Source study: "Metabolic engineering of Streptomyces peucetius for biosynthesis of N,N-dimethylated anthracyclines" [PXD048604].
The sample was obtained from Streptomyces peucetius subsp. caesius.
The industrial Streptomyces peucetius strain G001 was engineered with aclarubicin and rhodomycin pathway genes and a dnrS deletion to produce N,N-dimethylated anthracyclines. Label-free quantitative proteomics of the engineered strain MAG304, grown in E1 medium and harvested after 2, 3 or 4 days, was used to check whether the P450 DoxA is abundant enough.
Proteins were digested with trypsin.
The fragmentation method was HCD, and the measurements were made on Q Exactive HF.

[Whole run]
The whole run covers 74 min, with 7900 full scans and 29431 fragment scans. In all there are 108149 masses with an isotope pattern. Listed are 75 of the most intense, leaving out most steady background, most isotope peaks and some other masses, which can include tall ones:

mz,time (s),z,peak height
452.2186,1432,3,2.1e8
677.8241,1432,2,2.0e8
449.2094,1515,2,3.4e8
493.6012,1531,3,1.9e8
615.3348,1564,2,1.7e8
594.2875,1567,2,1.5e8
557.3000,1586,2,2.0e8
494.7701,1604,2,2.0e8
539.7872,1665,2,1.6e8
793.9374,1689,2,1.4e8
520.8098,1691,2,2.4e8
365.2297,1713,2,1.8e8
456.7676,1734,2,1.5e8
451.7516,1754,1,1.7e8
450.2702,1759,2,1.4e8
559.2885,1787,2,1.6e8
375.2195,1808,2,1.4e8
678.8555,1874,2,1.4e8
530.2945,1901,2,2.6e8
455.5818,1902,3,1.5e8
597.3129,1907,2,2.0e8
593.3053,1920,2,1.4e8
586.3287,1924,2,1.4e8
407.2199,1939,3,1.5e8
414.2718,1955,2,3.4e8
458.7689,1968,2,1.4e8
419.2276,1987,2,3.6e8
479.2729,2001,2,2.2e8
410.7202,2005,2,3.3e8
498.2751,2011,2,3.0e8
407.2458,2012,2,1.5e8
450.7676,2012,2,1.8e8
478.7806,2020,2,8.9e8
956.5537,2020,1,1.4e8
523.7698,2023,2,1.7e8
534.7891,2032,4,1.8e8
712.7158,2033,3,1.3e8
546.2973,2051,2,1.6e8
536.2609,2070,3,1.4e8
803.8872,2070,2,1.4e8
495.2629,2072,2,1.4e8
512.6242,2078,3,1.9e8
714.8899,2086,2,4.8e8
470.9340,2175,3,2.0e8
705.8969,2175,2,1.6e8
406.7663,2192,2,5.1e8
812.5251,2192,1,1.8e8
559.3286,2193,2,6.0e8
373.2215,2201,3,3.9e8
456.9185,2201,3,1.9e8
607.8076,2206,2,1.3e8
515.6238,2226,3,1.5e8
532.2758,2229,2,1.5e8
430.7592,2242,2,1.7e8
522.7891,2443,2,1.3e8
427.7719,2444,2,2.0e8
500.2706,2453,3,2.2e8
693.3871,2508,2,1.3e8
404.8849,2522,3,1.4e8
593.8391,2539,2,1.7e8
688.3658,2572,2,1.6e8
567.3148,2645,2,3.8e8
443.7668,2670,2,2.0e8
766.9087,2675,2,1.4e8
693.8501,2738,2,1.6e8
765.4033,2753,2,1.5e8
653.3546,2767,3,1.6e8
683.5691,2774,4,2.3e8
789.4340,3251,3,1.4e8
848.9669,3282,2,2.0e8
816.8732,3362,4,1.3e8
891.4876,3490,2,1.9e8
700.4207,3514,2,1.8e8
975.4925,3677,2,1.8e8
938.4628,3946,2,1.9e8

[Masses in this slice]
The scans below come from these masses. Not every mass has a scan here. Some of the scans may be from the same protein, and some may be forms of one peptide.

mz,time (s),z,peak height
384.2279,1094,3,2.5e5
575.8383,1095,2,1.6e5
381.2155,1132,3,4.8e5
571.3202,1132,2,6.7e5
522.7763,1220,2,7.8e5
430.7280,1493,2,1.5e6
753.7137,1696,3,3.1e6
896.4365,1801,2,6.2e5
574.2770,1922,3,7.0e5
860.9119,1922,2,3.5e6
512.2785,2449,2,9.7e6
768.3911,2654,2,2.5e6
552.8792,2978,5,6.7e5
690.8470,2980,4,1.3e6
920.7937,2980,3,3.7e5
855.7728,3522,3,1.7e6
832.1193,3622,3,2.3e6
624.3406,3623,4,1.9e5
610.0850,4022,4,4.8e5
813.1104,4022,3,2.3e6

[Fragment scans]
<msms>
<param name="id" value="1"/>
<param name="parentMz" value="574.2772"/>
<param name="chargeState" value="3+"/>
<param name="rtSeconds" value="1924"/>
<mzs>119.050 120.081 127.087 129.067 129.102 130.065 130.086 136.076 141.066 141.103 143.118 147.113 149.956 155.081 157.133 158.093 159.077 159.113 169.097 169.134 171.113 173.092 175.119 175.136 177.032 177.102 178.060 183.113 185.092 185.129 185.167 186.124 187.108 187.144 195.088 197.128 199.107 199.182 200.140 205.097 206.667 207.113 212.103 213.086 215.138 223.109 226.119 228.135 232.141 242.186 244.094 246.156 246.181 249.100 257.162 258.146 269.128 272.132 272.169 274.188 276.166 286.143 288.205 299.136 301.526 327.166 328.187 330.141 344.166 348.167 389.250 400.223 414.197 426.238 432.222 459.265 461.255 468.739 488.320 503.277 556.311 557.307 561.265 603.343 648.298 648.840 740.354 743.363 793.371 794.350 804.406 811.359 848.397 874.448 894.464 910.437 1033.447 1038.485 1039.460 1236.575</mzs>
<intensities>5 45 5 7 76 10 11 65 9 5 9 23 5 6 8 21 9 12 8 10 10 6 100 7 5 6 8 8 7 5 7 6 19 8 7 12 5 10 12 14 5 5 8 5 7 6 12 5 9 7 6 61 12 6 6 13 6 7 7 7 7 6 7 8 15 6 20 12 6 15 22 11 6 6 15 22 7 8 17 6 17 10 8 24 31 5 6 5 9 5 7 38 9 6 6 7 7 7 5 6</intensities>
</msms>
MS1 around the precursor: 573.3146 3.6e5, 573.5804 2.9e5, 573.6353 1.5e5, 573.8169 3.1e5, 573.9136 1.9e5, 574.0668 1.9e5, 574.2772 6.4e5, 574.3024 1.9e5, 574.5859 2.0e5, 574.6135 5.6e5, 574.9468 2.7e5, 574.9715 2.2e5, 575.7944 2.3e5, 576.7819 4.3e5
Leading candidate: VSPSNPTGAVYSEADAR (0.99)
Peak identities: 175.119 (y1), 246.156 (y2), 432.222 (y4), 561.265 (y5), 648.298 (y6), 811.359 (y7), 910.437 (y8), 1038.485 (y10), 1236.575 (y12), 187.108 (b2), 740.354 (b8), 158.093 (y1-NH3), 272.132 (y5-H2O++), 169.097 (b2-H2O), 159.113 (a2), 228.135 (int(GAV)), 299.136 (int(PSN)), 327.166 (int(PTGA)), 426.238 (int(PTGAV)), 136.076 (imm Y)

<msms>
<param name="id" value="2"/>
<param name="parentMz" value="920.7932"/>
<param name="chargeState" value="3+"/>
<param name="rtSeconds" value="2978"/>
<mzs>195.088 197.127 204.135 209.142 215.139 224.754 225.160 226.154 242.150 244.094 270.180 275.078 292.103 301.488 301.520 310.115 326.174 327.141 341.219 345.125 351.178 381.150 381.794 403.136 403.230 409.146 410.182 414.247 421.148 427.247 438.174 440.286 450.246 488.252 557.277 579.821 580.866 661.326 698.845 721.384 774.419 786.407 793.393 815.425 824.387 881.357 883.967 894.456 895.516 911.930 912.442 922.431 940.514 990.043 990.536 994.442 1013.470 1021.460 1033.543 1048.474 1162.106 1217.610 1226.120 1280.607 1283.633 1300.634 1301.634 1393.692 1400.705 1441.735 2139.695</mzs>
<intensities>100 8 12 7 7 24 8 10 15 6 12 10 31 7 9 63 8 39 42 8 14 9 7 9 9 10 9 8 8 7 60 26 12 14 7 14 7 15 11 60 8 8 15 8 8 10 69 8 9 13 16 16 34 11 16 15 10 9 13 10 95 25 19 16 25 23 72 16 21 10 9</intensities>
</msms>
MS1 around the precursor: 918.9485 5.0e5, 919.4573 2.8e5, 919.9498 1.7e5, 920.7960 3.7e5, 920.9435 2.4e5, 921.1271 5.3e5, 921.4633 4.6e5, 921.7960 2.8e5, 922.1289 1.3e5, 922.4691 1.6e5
Leading candidate: GHDQPC[Carbamidomethyl]SVLPVEPWPHAWPRPAAR (0.90)
Peak identities: 414.247 (y4), 427.247 (y7++), 579.821 (y10++), 721.384 (y12++), 883.967 (y15++), 940.514 (y16++), 990.043 (y17++), 1162.106 (y20++), 1226.120 (y21++), 1283.633 (y22++), 195.088 (b2), 310.115 (b3), 438.174 (b4), 881.357 (b8), 994.442 (b9), 1217.610 (y21-NH3++), 292.103 (b3-H2O), 421.148 (b4-NH3), 410.182 (a4), 197.127 (int(PV)), 244.094 (int(DQ)), 326.174 (int(PVE)), 345.125 (int(PC[Carbamidomethyl]S)), 381.150 (int(HDQ)), 557.277 (int(PC[Carbamidomethyl]SVL)), 990.536 (y17++ isotope)

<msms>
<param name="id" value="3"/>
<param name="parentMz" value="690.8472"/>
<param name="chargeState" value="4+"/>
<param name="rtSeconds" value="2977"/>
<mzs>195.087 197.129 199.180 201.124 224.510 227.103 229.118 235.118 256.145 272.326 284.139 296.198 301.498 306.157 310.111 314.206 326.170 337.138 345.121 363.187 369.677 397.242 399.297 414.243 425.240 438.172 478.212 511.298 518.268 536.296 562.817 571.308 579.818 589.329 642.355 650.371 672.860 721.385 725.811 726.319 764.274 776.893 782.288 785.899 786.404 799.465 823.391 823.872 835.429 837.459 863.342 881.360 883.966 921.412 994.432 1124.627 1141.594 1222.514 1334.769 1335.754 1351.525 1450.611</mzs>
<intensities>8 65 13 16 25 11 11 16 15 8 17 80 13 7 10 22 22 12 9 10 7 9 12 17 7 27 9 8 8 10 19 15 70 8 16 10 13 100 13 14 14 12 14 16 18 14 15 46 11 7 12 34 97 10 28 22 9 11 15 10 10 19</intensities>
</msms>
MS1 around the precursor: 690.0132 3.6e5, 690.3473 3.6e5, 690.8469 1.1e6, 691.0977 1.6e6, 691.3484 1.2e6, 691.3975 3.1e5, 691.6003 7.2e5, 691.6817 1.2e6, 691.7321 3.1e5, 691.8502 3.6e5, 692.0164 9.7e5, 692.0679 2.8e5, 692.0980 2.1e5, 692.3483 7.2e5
The same neutral mass as scan 2, in a different charge state and at about the same time. Shared peaks include scan 2's b3, b4, b8, b9, y4, y10++, y12++ and y15++.
Leading candidate: GHDQPC[Carbamidomethyl]SVLPVEPWPHAWPRPAAR (0.99)
Peak identities: 414.243 (y4), 579.818 (y10++), 672.860 (y11++), 721.385 (y12++), 785.899 (y13++), 835.429 (y14++), 883.966 (y15++), 195.087 (b2), 310.111 (b3), 438.172 (b4), 782.288 (b7), 881.360 (b8), 994.432 (b9), 650.371 (y6-NH3), 1141.594 (y10-NH3), 571.308 (y10-NH3++), 776.893 (y13-H2O++), 764.274 (b7-H2O), 863.342 (b8-H2O), 197.129 (int(PV)), 227.103 (int(EP)), 229.118 (int(VE)), 235.118 (int(PH)), 256.145 (int(PW-CO)), 284.139 (int(PW)), 306.157 (int(PHA)), 326.170 (int(PVE)), 345.121 (int(PC[Carbamidomethyl]S)), 397.242 (int(SVLP)), 786.404 (y13++ isotope)
Probable co-eluting peptide: LSLIPVVEGEDEAKDDTDK, charge 3, m/z 691.68; its peaks: 201.124 (b2), 314.206 (b3), 363.187 (y3), 478.212 (y4), 921.412 (y8), 1450.611 (y13)

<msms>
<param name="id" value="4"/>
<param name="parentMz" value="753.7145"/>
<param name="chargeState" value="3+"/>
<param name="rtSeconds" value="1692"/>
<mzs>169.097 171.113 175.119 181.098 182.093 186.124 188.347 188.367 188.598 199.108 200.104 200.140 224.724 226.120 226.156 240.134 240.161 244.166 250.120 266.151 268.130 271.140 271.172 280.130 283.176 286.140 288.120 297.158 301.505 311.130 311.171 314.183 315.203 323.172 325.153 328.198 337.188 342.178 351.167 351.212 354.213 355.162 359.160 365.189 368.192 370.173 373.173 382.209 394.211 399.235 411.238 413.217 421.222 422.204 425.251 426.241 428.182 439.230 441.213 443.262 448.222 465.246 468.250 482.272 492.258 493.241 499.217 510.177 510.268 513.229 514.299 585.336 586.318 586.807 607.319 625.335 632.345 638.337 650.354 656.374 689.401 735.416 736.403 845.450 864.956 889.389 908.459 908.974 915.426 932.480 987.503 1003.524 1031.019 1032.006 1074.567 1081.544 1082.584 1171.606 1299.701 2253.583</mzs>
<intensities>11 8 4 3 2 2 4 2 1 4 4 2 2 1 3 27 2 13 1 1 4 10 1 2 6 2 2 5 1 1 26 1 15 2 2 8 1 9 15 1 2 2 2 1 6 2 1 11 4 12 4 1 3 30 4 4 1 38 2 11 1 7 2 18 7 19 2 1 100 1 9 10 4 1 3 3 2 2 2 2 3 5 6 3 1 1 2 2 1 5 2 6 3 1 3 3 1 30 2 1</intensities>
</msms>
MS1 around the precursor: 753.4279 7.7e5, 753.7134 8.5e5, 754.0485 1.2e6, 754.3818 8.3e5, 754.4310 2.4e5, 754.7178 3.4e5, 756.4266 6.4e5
Leading candidate: PTSSASATDAAKPAASGGVQSLER (0.99)
Source protein: IclR family transcriptional regulator (OGH68_30625, A0ABY6IHK0)
Peak identities: 175.119 (y1), 632.345 (y5), 845.450 (y8), 932.480 (y9), 1003.524 (y10), 1074.567 (y11), 1171.606 (y12), 586.318 (y12++), 1299.701 (y13), 650.354 (y13++), 864.956 (y18++), 908.459 (y19++), 987.503 (y21++), 1031.019 (y22++), 1081.544 (y23++), 199.108 (b2), 286.140 (b3), 373.173 (b4), 889.389 (b10), 399.235 (y3-H2O), 181.098 (b2-H2O), 268.130 (b3-H2O), 355.162 (b4-H2O), 513.229 (b6-H2O), 171.113 (a2)

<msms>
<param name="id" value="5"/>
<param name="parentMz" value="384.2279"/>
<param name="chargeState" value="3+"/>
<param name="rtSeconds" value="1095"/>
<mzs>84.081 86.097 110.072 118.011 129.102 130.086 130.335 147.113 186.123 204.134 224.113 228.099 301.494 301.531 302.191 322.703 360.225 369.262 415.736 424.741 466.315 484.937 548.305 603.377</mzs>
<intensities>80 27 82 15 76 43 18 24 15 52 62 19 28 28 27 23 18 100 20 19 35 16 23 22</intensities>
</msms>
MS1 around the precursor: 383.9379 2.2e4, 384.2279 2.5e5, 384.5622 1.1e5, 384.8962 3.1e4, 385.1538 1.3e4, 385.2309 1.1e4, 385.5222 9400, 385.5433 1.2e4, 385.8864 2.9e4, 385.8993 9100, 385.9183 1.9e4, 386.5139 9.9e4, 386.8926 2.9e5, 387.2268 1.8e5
Leading candidate: RVLPHSTGVGK (0.99)
Source protein: IclR family transcriptional regulator (OGH68_30625, A0ABY6IHK0)
Peak identities: 147.113 (y1), 204.134 (y2), 360.225 (y4), 548.305 (y6), 369.262 (b3), 466.315 (b4), 603.377 (b5), 302.191 (b5++), 424.741 (b8++), 129.102 (y1-H2O), 130.086 (y1-NH3), 186.123 (y2-H2O), 415.736 (b8-H2O++), 84.081 (imm K-NH3), 86.097 (imm L/I), 110.072 (imm H)

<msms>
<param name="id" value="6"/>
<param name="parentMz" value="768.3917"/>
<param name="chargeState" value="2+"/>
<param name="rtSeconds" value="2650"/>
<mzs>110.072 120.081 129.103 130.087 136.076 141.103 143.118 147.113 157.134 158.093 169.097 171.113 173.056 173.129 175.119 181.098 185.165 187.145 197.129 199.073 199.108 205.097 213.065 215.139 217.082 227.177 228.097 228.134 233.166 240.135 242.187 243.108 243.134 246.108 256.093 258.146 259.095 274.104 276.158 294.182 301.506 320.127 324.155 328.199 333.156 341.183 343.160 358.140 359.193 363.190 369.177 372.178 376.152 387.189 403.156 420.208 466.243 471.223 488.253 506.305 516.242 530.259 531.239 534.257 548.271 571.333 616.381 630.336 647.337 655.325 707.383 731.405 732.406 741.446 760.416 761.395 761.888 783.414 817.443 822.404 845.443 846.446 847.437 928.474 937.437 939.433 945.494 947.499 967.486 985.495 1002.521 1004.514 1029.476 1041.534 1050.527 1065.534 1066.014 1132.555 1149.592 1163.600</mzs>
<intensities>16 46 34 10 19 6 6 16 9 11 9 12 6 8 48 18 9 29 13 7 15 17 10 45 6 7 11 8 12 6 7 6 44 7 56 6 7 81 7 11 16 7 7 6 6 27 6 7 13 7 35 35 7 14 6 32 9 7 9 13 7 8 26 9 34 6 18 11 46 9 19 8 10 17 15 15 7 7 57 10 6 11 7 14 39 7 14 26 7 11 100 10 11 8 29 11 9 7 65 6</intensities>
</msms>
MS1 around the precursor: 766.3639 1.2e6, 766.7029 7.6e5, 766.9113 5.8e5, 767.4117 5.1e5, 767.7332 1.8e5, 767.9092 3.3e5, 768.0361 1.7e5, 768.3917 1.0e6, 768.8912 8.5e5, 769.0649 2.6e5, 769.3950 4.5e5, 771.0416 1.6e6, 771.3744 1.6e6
Leading candidate: GDTLFGQGIVQGSEK (0.99)
Peak identities: 147.113 (y1), 276.158 (y2), 363.190 (y3), 420.208 (y4), 548.271 (y5), 647.337 (y6), 760.416 (y7), 817.443 (y8), 945.494 (y9), 1002.521 (y10), 1149.592 (y11), 173.056 (b2), 274.104 (b3), 387.189 (b4), 534.257 (b5), 129.103 (y1-H2O), 130.087 (y1-NH3), 258.146 (y2-H2O), 530.259 (y5-H2O), 531.239 (y5-NH3), 928.474 (y9-NH3), 985.495 (y10-NH3), 1132.555 (y11-NH3), 256.093 (b3-H2O), 369.177 (b4-H2O), 516.242 (b5-H2O), 246.108 (a3), 359.193 (a4), 143.118 (int(GI-CO)), 171.113 (int(GI)), 187.145 (int(TL-CO)), 197.129 (int(TL-H2O)), 199.073 (int(DT-H2O)), 205.097 (int(FG)), 215.139 (int(TL)), 217.082 (int(DT)), 228.134 (int(VQ)), 243.108 (int(GQG)), 333.156 (int(FGQ)), 120.081 (imm F)

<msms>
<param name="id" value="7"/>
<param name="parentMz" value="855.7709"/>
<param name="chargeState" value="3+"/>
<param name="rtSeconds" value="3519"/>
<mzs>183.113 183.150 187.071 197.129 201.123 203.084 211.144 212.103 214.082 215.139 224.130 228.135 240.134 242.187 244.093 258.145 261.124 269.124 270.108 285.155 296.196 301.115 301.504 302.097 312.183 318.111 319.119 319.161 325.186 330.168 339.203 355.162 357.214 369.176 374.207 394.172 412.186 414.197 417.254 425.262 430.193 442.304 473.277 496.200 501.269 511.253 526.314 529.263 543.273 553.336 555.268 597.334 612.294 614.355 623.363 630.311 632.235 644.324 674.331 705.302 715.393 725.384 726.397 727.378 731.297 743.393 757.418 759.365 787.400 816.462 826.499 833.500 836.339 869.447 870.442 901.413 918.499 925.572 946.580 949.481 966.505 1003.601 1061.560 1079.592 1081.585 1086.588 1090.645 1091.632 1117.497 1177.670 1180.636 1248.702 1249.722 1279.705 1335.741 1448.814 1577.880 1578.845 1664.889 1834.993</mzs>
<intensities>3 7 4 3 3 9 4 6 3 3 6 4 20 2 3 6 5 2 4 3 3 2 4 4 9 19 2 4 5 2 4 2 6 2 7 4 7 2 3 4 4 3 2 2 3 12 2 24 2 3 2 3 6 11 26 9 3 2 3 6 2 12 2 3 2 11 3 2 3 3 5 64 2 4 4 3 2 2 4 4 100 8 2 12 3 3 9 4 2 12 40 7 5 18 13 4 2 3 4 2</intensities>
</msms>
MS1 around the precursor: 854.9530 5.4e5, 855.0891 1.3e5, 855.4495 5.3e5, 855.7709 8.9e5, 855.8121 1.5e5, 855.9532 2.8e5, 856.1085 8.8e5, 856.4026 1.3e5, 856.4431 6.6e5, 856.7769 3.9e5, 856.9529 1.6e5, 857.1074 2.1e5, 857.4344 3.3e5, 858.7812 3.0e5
Leading candidate: MADAGGEVGLSELSASSGLPLPTIHR (0.99)
Source protein: IclR family transcriptional regulator (OGH68_30625, A0ABY6IHK0)
Peak identities: 312.183 (y2), 425.262 (y3), 526.314 (y4), 623.363 (y5), 833.500 (y7), 417.254 (y7++), 946.580 (y8), 1003.601 (y9), 1090.645 (y10), 1177.670 (y11), 1248.702 (y12), 1335.741 (y13), 1448.814 (y14), 1577.880 (y15), 1664.889 (y16), 1834.993 (y18), 203.084 (b2), 318.111 (b3), 632.235 (b7), 731.297 (b8), 901.413 (b10), 1117.497 (b12), 816.462 (y7-NH3), 240.134 (int(GLS-H2O)), 244.093 (int(DAG)), 258.145 (int(GLS)), 301.115 (int(DAGG)), 330.168 (int(LSE)), 357.214 (int(VGLS))

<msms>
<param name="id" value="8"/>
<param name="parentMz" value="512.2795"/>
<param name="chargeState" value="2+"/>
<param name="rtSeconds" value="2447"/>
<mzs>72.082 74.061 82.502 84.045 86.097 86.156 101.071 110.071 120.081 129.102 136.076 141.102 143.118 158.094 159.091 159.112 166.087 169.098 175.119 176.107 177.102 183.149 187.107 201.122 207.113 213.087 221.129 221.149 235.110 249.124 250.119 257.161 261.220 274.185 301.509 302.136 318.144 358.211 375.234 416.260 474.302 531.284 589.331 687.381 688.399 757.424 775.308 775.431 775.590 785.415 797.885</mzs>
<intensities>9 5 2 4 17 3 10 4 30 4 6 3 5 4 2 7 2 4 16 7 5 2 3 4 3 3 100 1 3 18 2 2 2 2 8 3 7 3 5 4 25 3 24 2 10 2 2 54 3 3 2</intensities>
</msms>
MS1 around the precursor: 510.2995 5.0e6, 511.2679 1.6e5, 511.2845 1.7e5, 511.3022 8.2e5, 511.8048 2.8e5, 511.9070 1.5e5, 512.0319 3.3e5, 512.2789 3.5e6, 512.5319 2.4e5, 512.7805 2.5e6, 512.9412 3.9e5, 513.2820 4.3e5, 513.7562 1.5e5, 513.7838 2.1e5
Leading candidate: TFSVDVTVR (0.99)
Peak identities: 175.119 (y1), 274.185 (y2), 375.234 (y3), 474.302 (y4), 589.331 (y5), 688.399 (y6), 775.431 (y7), 249.124 (b2), 158.094 (y1-NH3), 257.161 (y2-NH3), 358.211 (y3-NH3), 757.424 (y7-H2O), 318.144 (b3-H2O), 74.061 (a1), 221.129 (a2), 159.112 (int(SV-CO)), 169.098 (int(SV-H2O)), 187.107 (int(SV)), 201.122 (int(VT)), 302.136 (int(SVD)), 72.082 (imm V), 120.081 (imm F)

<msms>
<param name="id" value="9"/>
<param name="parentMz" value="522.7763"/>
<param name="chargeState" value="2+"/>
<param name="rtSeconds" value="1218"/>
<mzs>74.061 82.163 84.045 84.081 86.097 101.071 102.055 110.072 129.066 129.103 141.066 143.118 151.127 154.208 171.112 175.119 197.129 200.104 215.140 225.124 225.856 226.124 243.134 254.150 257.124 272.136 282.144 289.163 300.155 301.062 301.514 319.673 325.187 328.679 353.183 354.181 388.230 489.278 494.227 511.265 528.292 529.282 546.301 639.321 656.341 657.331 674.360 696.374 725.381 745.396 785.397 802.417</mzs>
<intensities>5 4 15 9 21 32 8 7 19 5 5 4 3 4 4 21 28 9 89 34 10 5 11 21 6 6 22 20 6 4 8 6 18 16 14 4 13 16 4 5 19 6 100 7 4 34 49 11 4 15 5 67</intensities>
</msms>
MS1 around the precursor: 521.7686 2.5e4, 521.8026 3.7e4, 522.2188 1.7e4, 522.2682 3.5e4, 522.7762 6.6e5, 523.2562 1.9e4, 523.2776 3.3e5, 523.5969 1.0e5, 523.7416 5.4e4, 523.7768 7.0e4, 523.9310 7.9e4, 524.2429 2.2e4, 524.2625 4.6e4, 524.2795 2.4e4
Leading candidate: ELGAQGTVNR (0.99)
Peak identities: 175.119 (y1), 289.163 (y2), 388.230 (y3), 489.278 (y4), 546.301 (y5), 674.360 (y6), 745.396 (y7), 802.417 (y8), 243.134 (b2), 300.155 (b3), 272.136 (y2-NH3), 528.292 (y5-H2O), 328.679 (y6-H2O++), 785.397 (y8-NH3), 225.124 (b2-H2O), 282.144 (b3-H2O), 353.183 (b4-H2O), 102.055 (a1), 215.140 (a2), 129.066 (int(GA)), 143.118 (int(LG-CO)), 171.112 (int(LG)), 200.104 (int(AQ)), 257.124 (int(GAQ)), 74.061 (imm T), 84.045 (imm E-H2O), 86.097 (imm L/I), 101.071 (imm Q)

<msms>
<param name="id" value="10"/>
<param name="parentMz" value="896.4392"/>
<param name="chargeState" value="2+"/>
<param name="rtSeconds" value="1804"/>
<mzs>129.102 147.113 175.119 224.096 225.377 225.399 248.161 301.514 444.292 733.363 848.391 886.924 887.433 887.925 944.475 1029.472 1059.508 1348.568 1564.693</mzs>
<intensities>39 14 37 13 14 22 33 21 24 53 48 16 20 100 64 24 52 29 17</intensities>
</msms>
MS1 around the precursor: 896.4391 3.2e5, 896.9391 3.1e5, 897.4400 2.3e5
Leading candidate: RAGYAVDDNEQEIGVR (0.90)
Source protein: IclR family transcriptional regulator (OGH68_30625, A0ABY6IHK0)
Peak identities: 175.119 (y1), 444.292 (y4), 944.475 (y8), 1059.508 (y9), 733.363 (b7), 848.391 (b8), 1348.568 (b12), 887.433 (parent-H2O++), 887.925 (parent-NH3++)

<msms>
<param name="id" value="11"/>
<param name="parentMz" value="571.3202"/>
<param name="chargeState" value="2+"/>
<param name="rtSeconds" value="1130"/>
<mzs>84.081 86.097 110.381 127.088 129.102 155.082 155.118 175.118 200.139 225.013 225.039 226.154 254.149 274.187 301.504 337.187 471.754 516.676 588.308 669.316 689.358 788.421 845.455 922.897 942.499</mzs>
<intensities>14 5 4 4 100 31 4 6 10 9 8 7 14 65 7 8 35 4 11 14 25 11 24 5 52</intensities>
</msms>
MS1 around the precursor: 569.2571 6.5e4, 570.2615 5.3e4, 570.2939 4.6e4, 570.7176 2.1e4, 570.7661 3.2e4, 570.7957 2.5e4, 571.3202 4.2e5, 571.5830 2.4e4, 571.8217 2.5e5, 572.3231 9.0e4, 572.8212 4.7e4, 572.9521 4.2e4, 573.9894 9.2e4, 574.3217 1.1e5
Leading candidate: AKPGVTAQDVR (0.99)
Peak identities: 175.118 (y1), 274.187 (y2), 588.308 (y5), 689.358 (y6), 788.421 (y7), 845.455 (y8), 942.499 (y9), 471.754 (y9++), 200.139 (b2), 337.187 (b4-NH3), 127.088 (int(PG-CO)), 155.082 (int(PG)), 226.154 (int(KP)), 254.149 (int(PGV)), 84.081 (imm K-NH3)

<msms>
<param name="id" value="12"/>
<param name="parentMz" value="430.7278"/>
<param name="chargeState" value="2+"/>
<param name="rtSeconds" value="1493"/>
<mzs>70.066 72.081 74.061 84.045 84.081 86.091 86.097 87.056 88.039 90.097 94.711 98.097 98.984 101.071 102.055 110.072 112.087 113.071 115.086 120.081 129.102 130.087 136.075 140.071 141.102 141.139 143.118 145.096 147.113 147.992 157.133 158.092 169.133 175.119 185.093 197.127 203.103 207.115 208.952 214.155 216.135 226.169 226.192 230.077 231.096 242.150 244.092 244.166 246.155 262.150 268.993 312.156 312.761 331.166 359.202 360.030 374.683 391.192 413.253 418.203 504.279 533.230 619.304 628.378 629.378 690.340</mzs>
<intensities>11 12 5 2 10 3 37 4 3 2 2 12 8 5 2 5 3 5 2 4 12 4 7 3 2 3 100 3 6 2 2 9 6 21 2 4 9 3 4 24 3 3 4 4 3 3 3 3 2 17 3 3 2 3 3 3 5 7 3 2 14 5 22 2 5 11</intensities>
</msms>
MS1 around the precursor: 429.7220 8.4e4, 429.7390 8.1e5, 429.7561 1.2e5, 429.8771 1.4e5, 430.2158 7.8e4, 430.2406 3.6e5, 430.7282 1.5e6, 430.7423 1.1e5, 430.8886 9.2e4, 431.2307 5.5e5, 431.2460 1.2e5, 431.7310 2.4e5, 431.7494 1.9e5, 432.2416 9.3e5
Leading candidate: ALGDEISR (0.45); or none of these (0.55)
Peak identities: 175.119 (y1), 262.150 (y2), 504.279 (y4), 619.304 (y5), 242.150 (b3), 158.092 (y1-NH3), 157.133 (a2), 214.155 (a3), 84.045 (imm E-H2O), 86.097 (imm L/I), 88.039 (imm D), 102.055 (imm E), 112.087 (imm R-NH3)

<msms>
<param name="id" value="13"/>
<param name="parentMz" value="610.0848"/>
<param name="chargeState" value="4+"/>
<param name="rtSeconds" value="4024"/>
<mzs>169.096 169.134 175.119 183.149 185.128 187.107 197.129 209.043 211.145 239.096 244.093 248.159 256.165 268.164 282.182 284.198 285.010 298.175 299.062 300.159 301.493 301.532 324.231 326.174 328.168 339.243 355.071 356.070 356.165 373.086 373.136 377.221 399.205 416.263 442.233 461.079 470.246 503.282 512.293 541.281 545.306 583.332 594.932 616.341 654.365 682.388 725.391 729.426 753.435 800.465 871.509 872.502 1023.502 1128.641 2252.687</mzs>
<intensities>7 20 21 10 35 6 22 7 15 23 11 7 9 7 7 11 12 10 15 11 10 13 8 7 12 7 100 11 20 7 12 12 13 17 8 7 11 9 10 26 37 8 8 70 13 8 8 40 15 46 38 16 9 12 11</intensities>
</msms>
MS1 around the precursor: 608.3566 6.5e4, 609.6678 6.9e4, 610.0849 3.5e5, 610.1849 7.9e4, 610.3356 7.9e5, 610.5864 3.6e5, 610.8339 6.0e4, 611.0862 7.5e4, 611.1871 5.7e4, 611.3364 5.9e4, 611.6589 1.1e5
Leading candidate: LAVPVMAAAIDQEGSIAAIAEQLR (0.99)
Peak identities: 175.119 (y1), 416.263 (y3), 545.306 (y4), 616.341 (y5), 729.426 (y6), 800.465 (y7), 871.509 (y8), 1128.641 (y11), 185.128 (b2), 284.198 (b3), 753.435 (b8), 300.159 (y5-NH3++), 256.165 (int(AAI)), 268.164 (int(AVP)), 328.168 (int(PVM)), 373.136 (int(DQE)), 399.205 (int(PVMA)), 442.233 (int(IAEQ)), 470.246 (int(PVMAA)), 541.281 (int(PVMAAA))

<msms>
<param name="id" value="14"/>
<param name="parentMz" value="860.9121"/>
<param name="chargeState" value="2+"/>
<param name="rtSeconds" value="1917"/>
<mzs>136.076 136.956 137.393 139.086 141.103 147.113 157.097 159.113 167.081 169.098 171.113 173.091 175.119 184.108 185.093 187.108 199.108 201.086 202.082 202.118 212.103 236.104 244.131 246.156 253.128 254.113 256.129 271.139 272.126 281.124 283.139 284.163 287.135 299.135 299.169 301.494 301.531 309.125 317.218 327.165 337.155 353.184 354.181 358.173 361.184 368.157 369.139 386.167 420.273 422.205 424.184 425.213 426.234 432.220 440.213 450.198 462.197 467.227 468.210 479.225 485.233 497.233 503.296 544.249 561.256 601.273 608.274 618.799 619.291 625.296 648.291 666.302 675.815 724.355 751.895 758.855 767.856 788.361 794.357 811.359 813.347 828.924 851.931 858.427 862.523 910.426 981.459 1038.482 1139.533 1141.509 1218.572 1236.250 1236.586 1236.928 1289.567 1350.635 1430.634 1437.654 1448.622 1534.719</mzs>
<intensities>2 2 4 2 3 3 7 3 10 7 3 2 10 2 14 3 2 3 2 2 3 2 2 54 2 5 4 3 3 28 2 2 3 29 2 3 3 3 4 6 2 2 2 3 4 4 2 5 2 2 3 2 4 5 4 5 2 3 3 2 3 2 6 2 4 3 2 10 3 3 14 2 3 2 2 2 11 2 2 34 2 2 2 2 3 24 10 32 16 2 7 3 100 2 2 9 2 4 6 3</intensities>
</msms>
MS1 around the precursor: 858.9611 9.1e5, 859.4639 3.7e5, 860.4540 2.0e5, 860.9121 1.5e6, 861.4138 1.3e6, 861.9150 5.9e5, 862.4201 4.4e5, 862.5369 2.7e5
The same neutral mass as scan 1, in a different charge state and at about the same time. The peaks in common include scan 1's y2, y4, y5, y6, y7, y8, y10 and y12.
Leading candidate: VSPSNPTGAVYSEADAR (0.99)
Peak identities: 175.119 (y1), 246.156 (y2), 361.184 (y3), 432.220 (y4), 561.256 (y5), 648.291 (y6), 811.359 (y7), 910.426 (y8), 981.459 (y9), 1038.482 (y10), 1139.533 (y11), 1236.586 (y12), 618.799 (y12++), 1350.635 (y13), 675.815 (y13++), 1437.654 (y14), 1534.719 (y15), 767.856 (y15++), 187.108 (b2), 284.163 (b3), 485.233 (b5), 1218.572 (y12-H2O), 758.855 (y15-H2O++), 169.098 (b2-H2O), 353.184 (b4-H2O), 467.227 (b5-H2O), 468.210 (b5-NH3), 666.302 (b7-NH3), 794.357 (b9-NH3), 159.113 (a2), 157.097 (int(SP-CO)), 167.081 (int(SP-H2O)), 171.113 (int(AV)), 173.091 (int(EA-CO)), 184.108 (int(NP-CO)), 185.093 (int(SP)), 199.108 (int(PT)), 201.086 (int(EA)), 202.082 (int(SN)), 212.103 (int(NP)), 254.113 (int(SPS-H2O)), 256.129 (int(PTG)), 272.126 (int(SPS)), 281.124 (int(PSN-H2O)), 299.135 (int(PSN)), 327.165 (int(PTGA)), 386.167 (int(SPSN)), 426.234 (int(PTGAV)), 497.233 (int(PSNPT)), 136.076 (imm Y)

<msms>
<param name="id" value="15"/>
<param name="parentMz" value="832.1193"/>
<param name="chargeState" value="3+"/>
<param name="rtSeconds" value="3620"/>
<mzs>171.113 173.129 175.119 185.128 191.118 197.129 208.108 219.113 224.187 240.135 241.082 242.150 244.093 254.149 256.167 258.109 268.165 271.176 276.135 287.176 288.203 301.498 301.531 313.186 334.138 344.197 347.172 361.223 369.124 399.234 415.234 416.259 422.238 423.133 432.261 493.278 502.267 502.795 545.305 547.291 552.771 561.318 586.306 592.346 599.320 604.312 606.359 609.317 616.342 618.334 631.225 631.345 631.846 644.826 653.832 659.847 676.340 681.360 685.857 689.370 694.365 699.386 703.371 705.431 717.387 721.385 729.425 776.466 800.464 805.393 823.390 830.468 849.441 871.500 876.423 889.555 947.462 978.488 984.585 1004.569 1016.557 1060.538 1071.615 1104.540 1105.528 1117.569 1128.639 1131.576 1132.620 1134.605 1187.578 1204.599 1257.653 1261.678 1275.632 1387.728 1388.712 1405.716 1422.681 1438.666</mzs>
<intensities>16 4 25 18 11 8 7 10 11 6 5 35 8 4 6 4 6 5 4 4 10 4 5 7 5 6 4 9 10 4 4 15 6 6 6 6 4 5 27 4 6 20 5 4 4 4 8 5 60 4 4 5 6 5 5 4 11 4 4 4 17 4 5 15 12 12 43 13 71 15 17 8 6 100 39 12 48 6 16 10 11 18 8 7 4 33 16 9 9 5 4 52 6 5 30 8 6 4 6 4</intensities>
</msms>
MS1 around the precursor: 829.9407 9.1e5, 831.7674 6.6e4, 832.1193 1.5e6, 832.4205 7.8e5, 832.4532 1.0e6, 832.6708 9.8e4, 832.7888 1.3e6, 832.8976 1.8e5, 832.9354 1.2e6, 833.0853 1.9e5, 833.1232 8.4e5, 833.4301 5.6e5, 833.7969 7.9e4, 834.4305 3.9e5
Compared with scan 13, this peptide measures about 57.03 Da heavier. Recurring here: that scan's y1, y3, y4, y5, y6, y7, y8 and y11. Shifted by that mass: scan 13's b2 to 242.150.
Leading candidate: [Carbamidomethyl]-LAVPVMAAAIDQEGSIAAIAEQLR (0.85); or none of these (0.15)
Peak identities: 175.119 (y1), 288.203 (y2), 416.259 (y3), 545.305 (y4), 616.342 (y5), 729.425 (y6), 800.464 (y7), 871.500 (y8), 984.585 (y9), 1071.615 (y10), 1128.639 (y11), 171.113 (b1), 242.150 (b2), 271.176 (y2-NH3), 399.234 (y3-NH3), 599.320 (y5-NH3), 1405.716 (b14-H2O), 256.167 (int(AAI)), 268.165 (int(AVP))

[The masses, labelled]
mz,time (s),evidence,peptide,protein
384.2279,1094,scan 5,RVLPHSTGVGK,IclR family transcriptional regulator (A0ABY6IHK0)
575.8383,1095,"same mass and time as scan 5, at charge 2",RVLPHSTGVGK,IclR family transcriptional regulator (A0ABY6IHK0)
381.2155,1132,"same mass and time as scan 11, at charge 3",AKPGVTAQDVR,-
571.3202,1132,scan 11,AKPGVTAQDVR,-
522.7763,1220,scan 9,ELGAQGTVNR,-
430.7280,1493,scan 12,ALGDEISR (only a guess),-
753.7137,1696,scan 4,PTSSASATDAAKPAASGGVQSLER,IclR family transcriptional regulator (A0ABY6IHK0)
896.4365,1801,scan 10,RAGYAVDDNEQEIGVR,IclR family transcriptional regulator (A0ABY6IHK0)
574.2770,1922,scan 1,VSPSNPTGAVYSEADAR,-
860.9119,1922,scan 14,VSPSNPTGAVYSEADAR,-
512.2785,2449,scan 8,TFSVDVTVR,-
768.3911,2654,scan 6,GDTLFGQGIVQGSEK,-
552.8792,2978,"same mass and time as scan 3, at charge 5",GHDQPC[Carbamidomethyl]SVLPVEPWPHAWPRPAAR,-
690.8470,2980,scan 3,GHDQPC[Carbamidomethyl]SVLPVEPWPHAWPRPAAR,-
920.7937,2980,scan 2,GHDQPC[Carbamidomethyl]SVLPVEPWPHAWPRPAAR,-
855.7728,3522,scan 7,MADAGGEVGLSELSASSGLPLPTIHR,IclR family transcriptional regulator (A0ABY6IHK0)
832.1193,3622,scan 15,[Carbamidomethyl]-LAVPVMAAAIDQEGSIAAIAEQLR,-
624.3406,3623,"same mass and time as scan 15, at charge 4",[Carbamidomethyl]-LAVPVMAAAIDQEGSIAAIAEQLR,-
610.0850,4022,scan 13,LAVPVMAAAIDQEGSIAAIAEQLR,-
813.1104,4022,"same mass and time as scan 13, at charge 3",LAVPVMAAAIDQEGSIAAIAEQLR,-

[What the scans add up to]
- Scans 4, 5, 7 and 10: 4 peptides of IclR family transcriptional regulator (OGH68_30625, A0ABY6IHK0). These scans cover residues 2-25, 33-58, 144-154 and 197-212 of its 266 residues.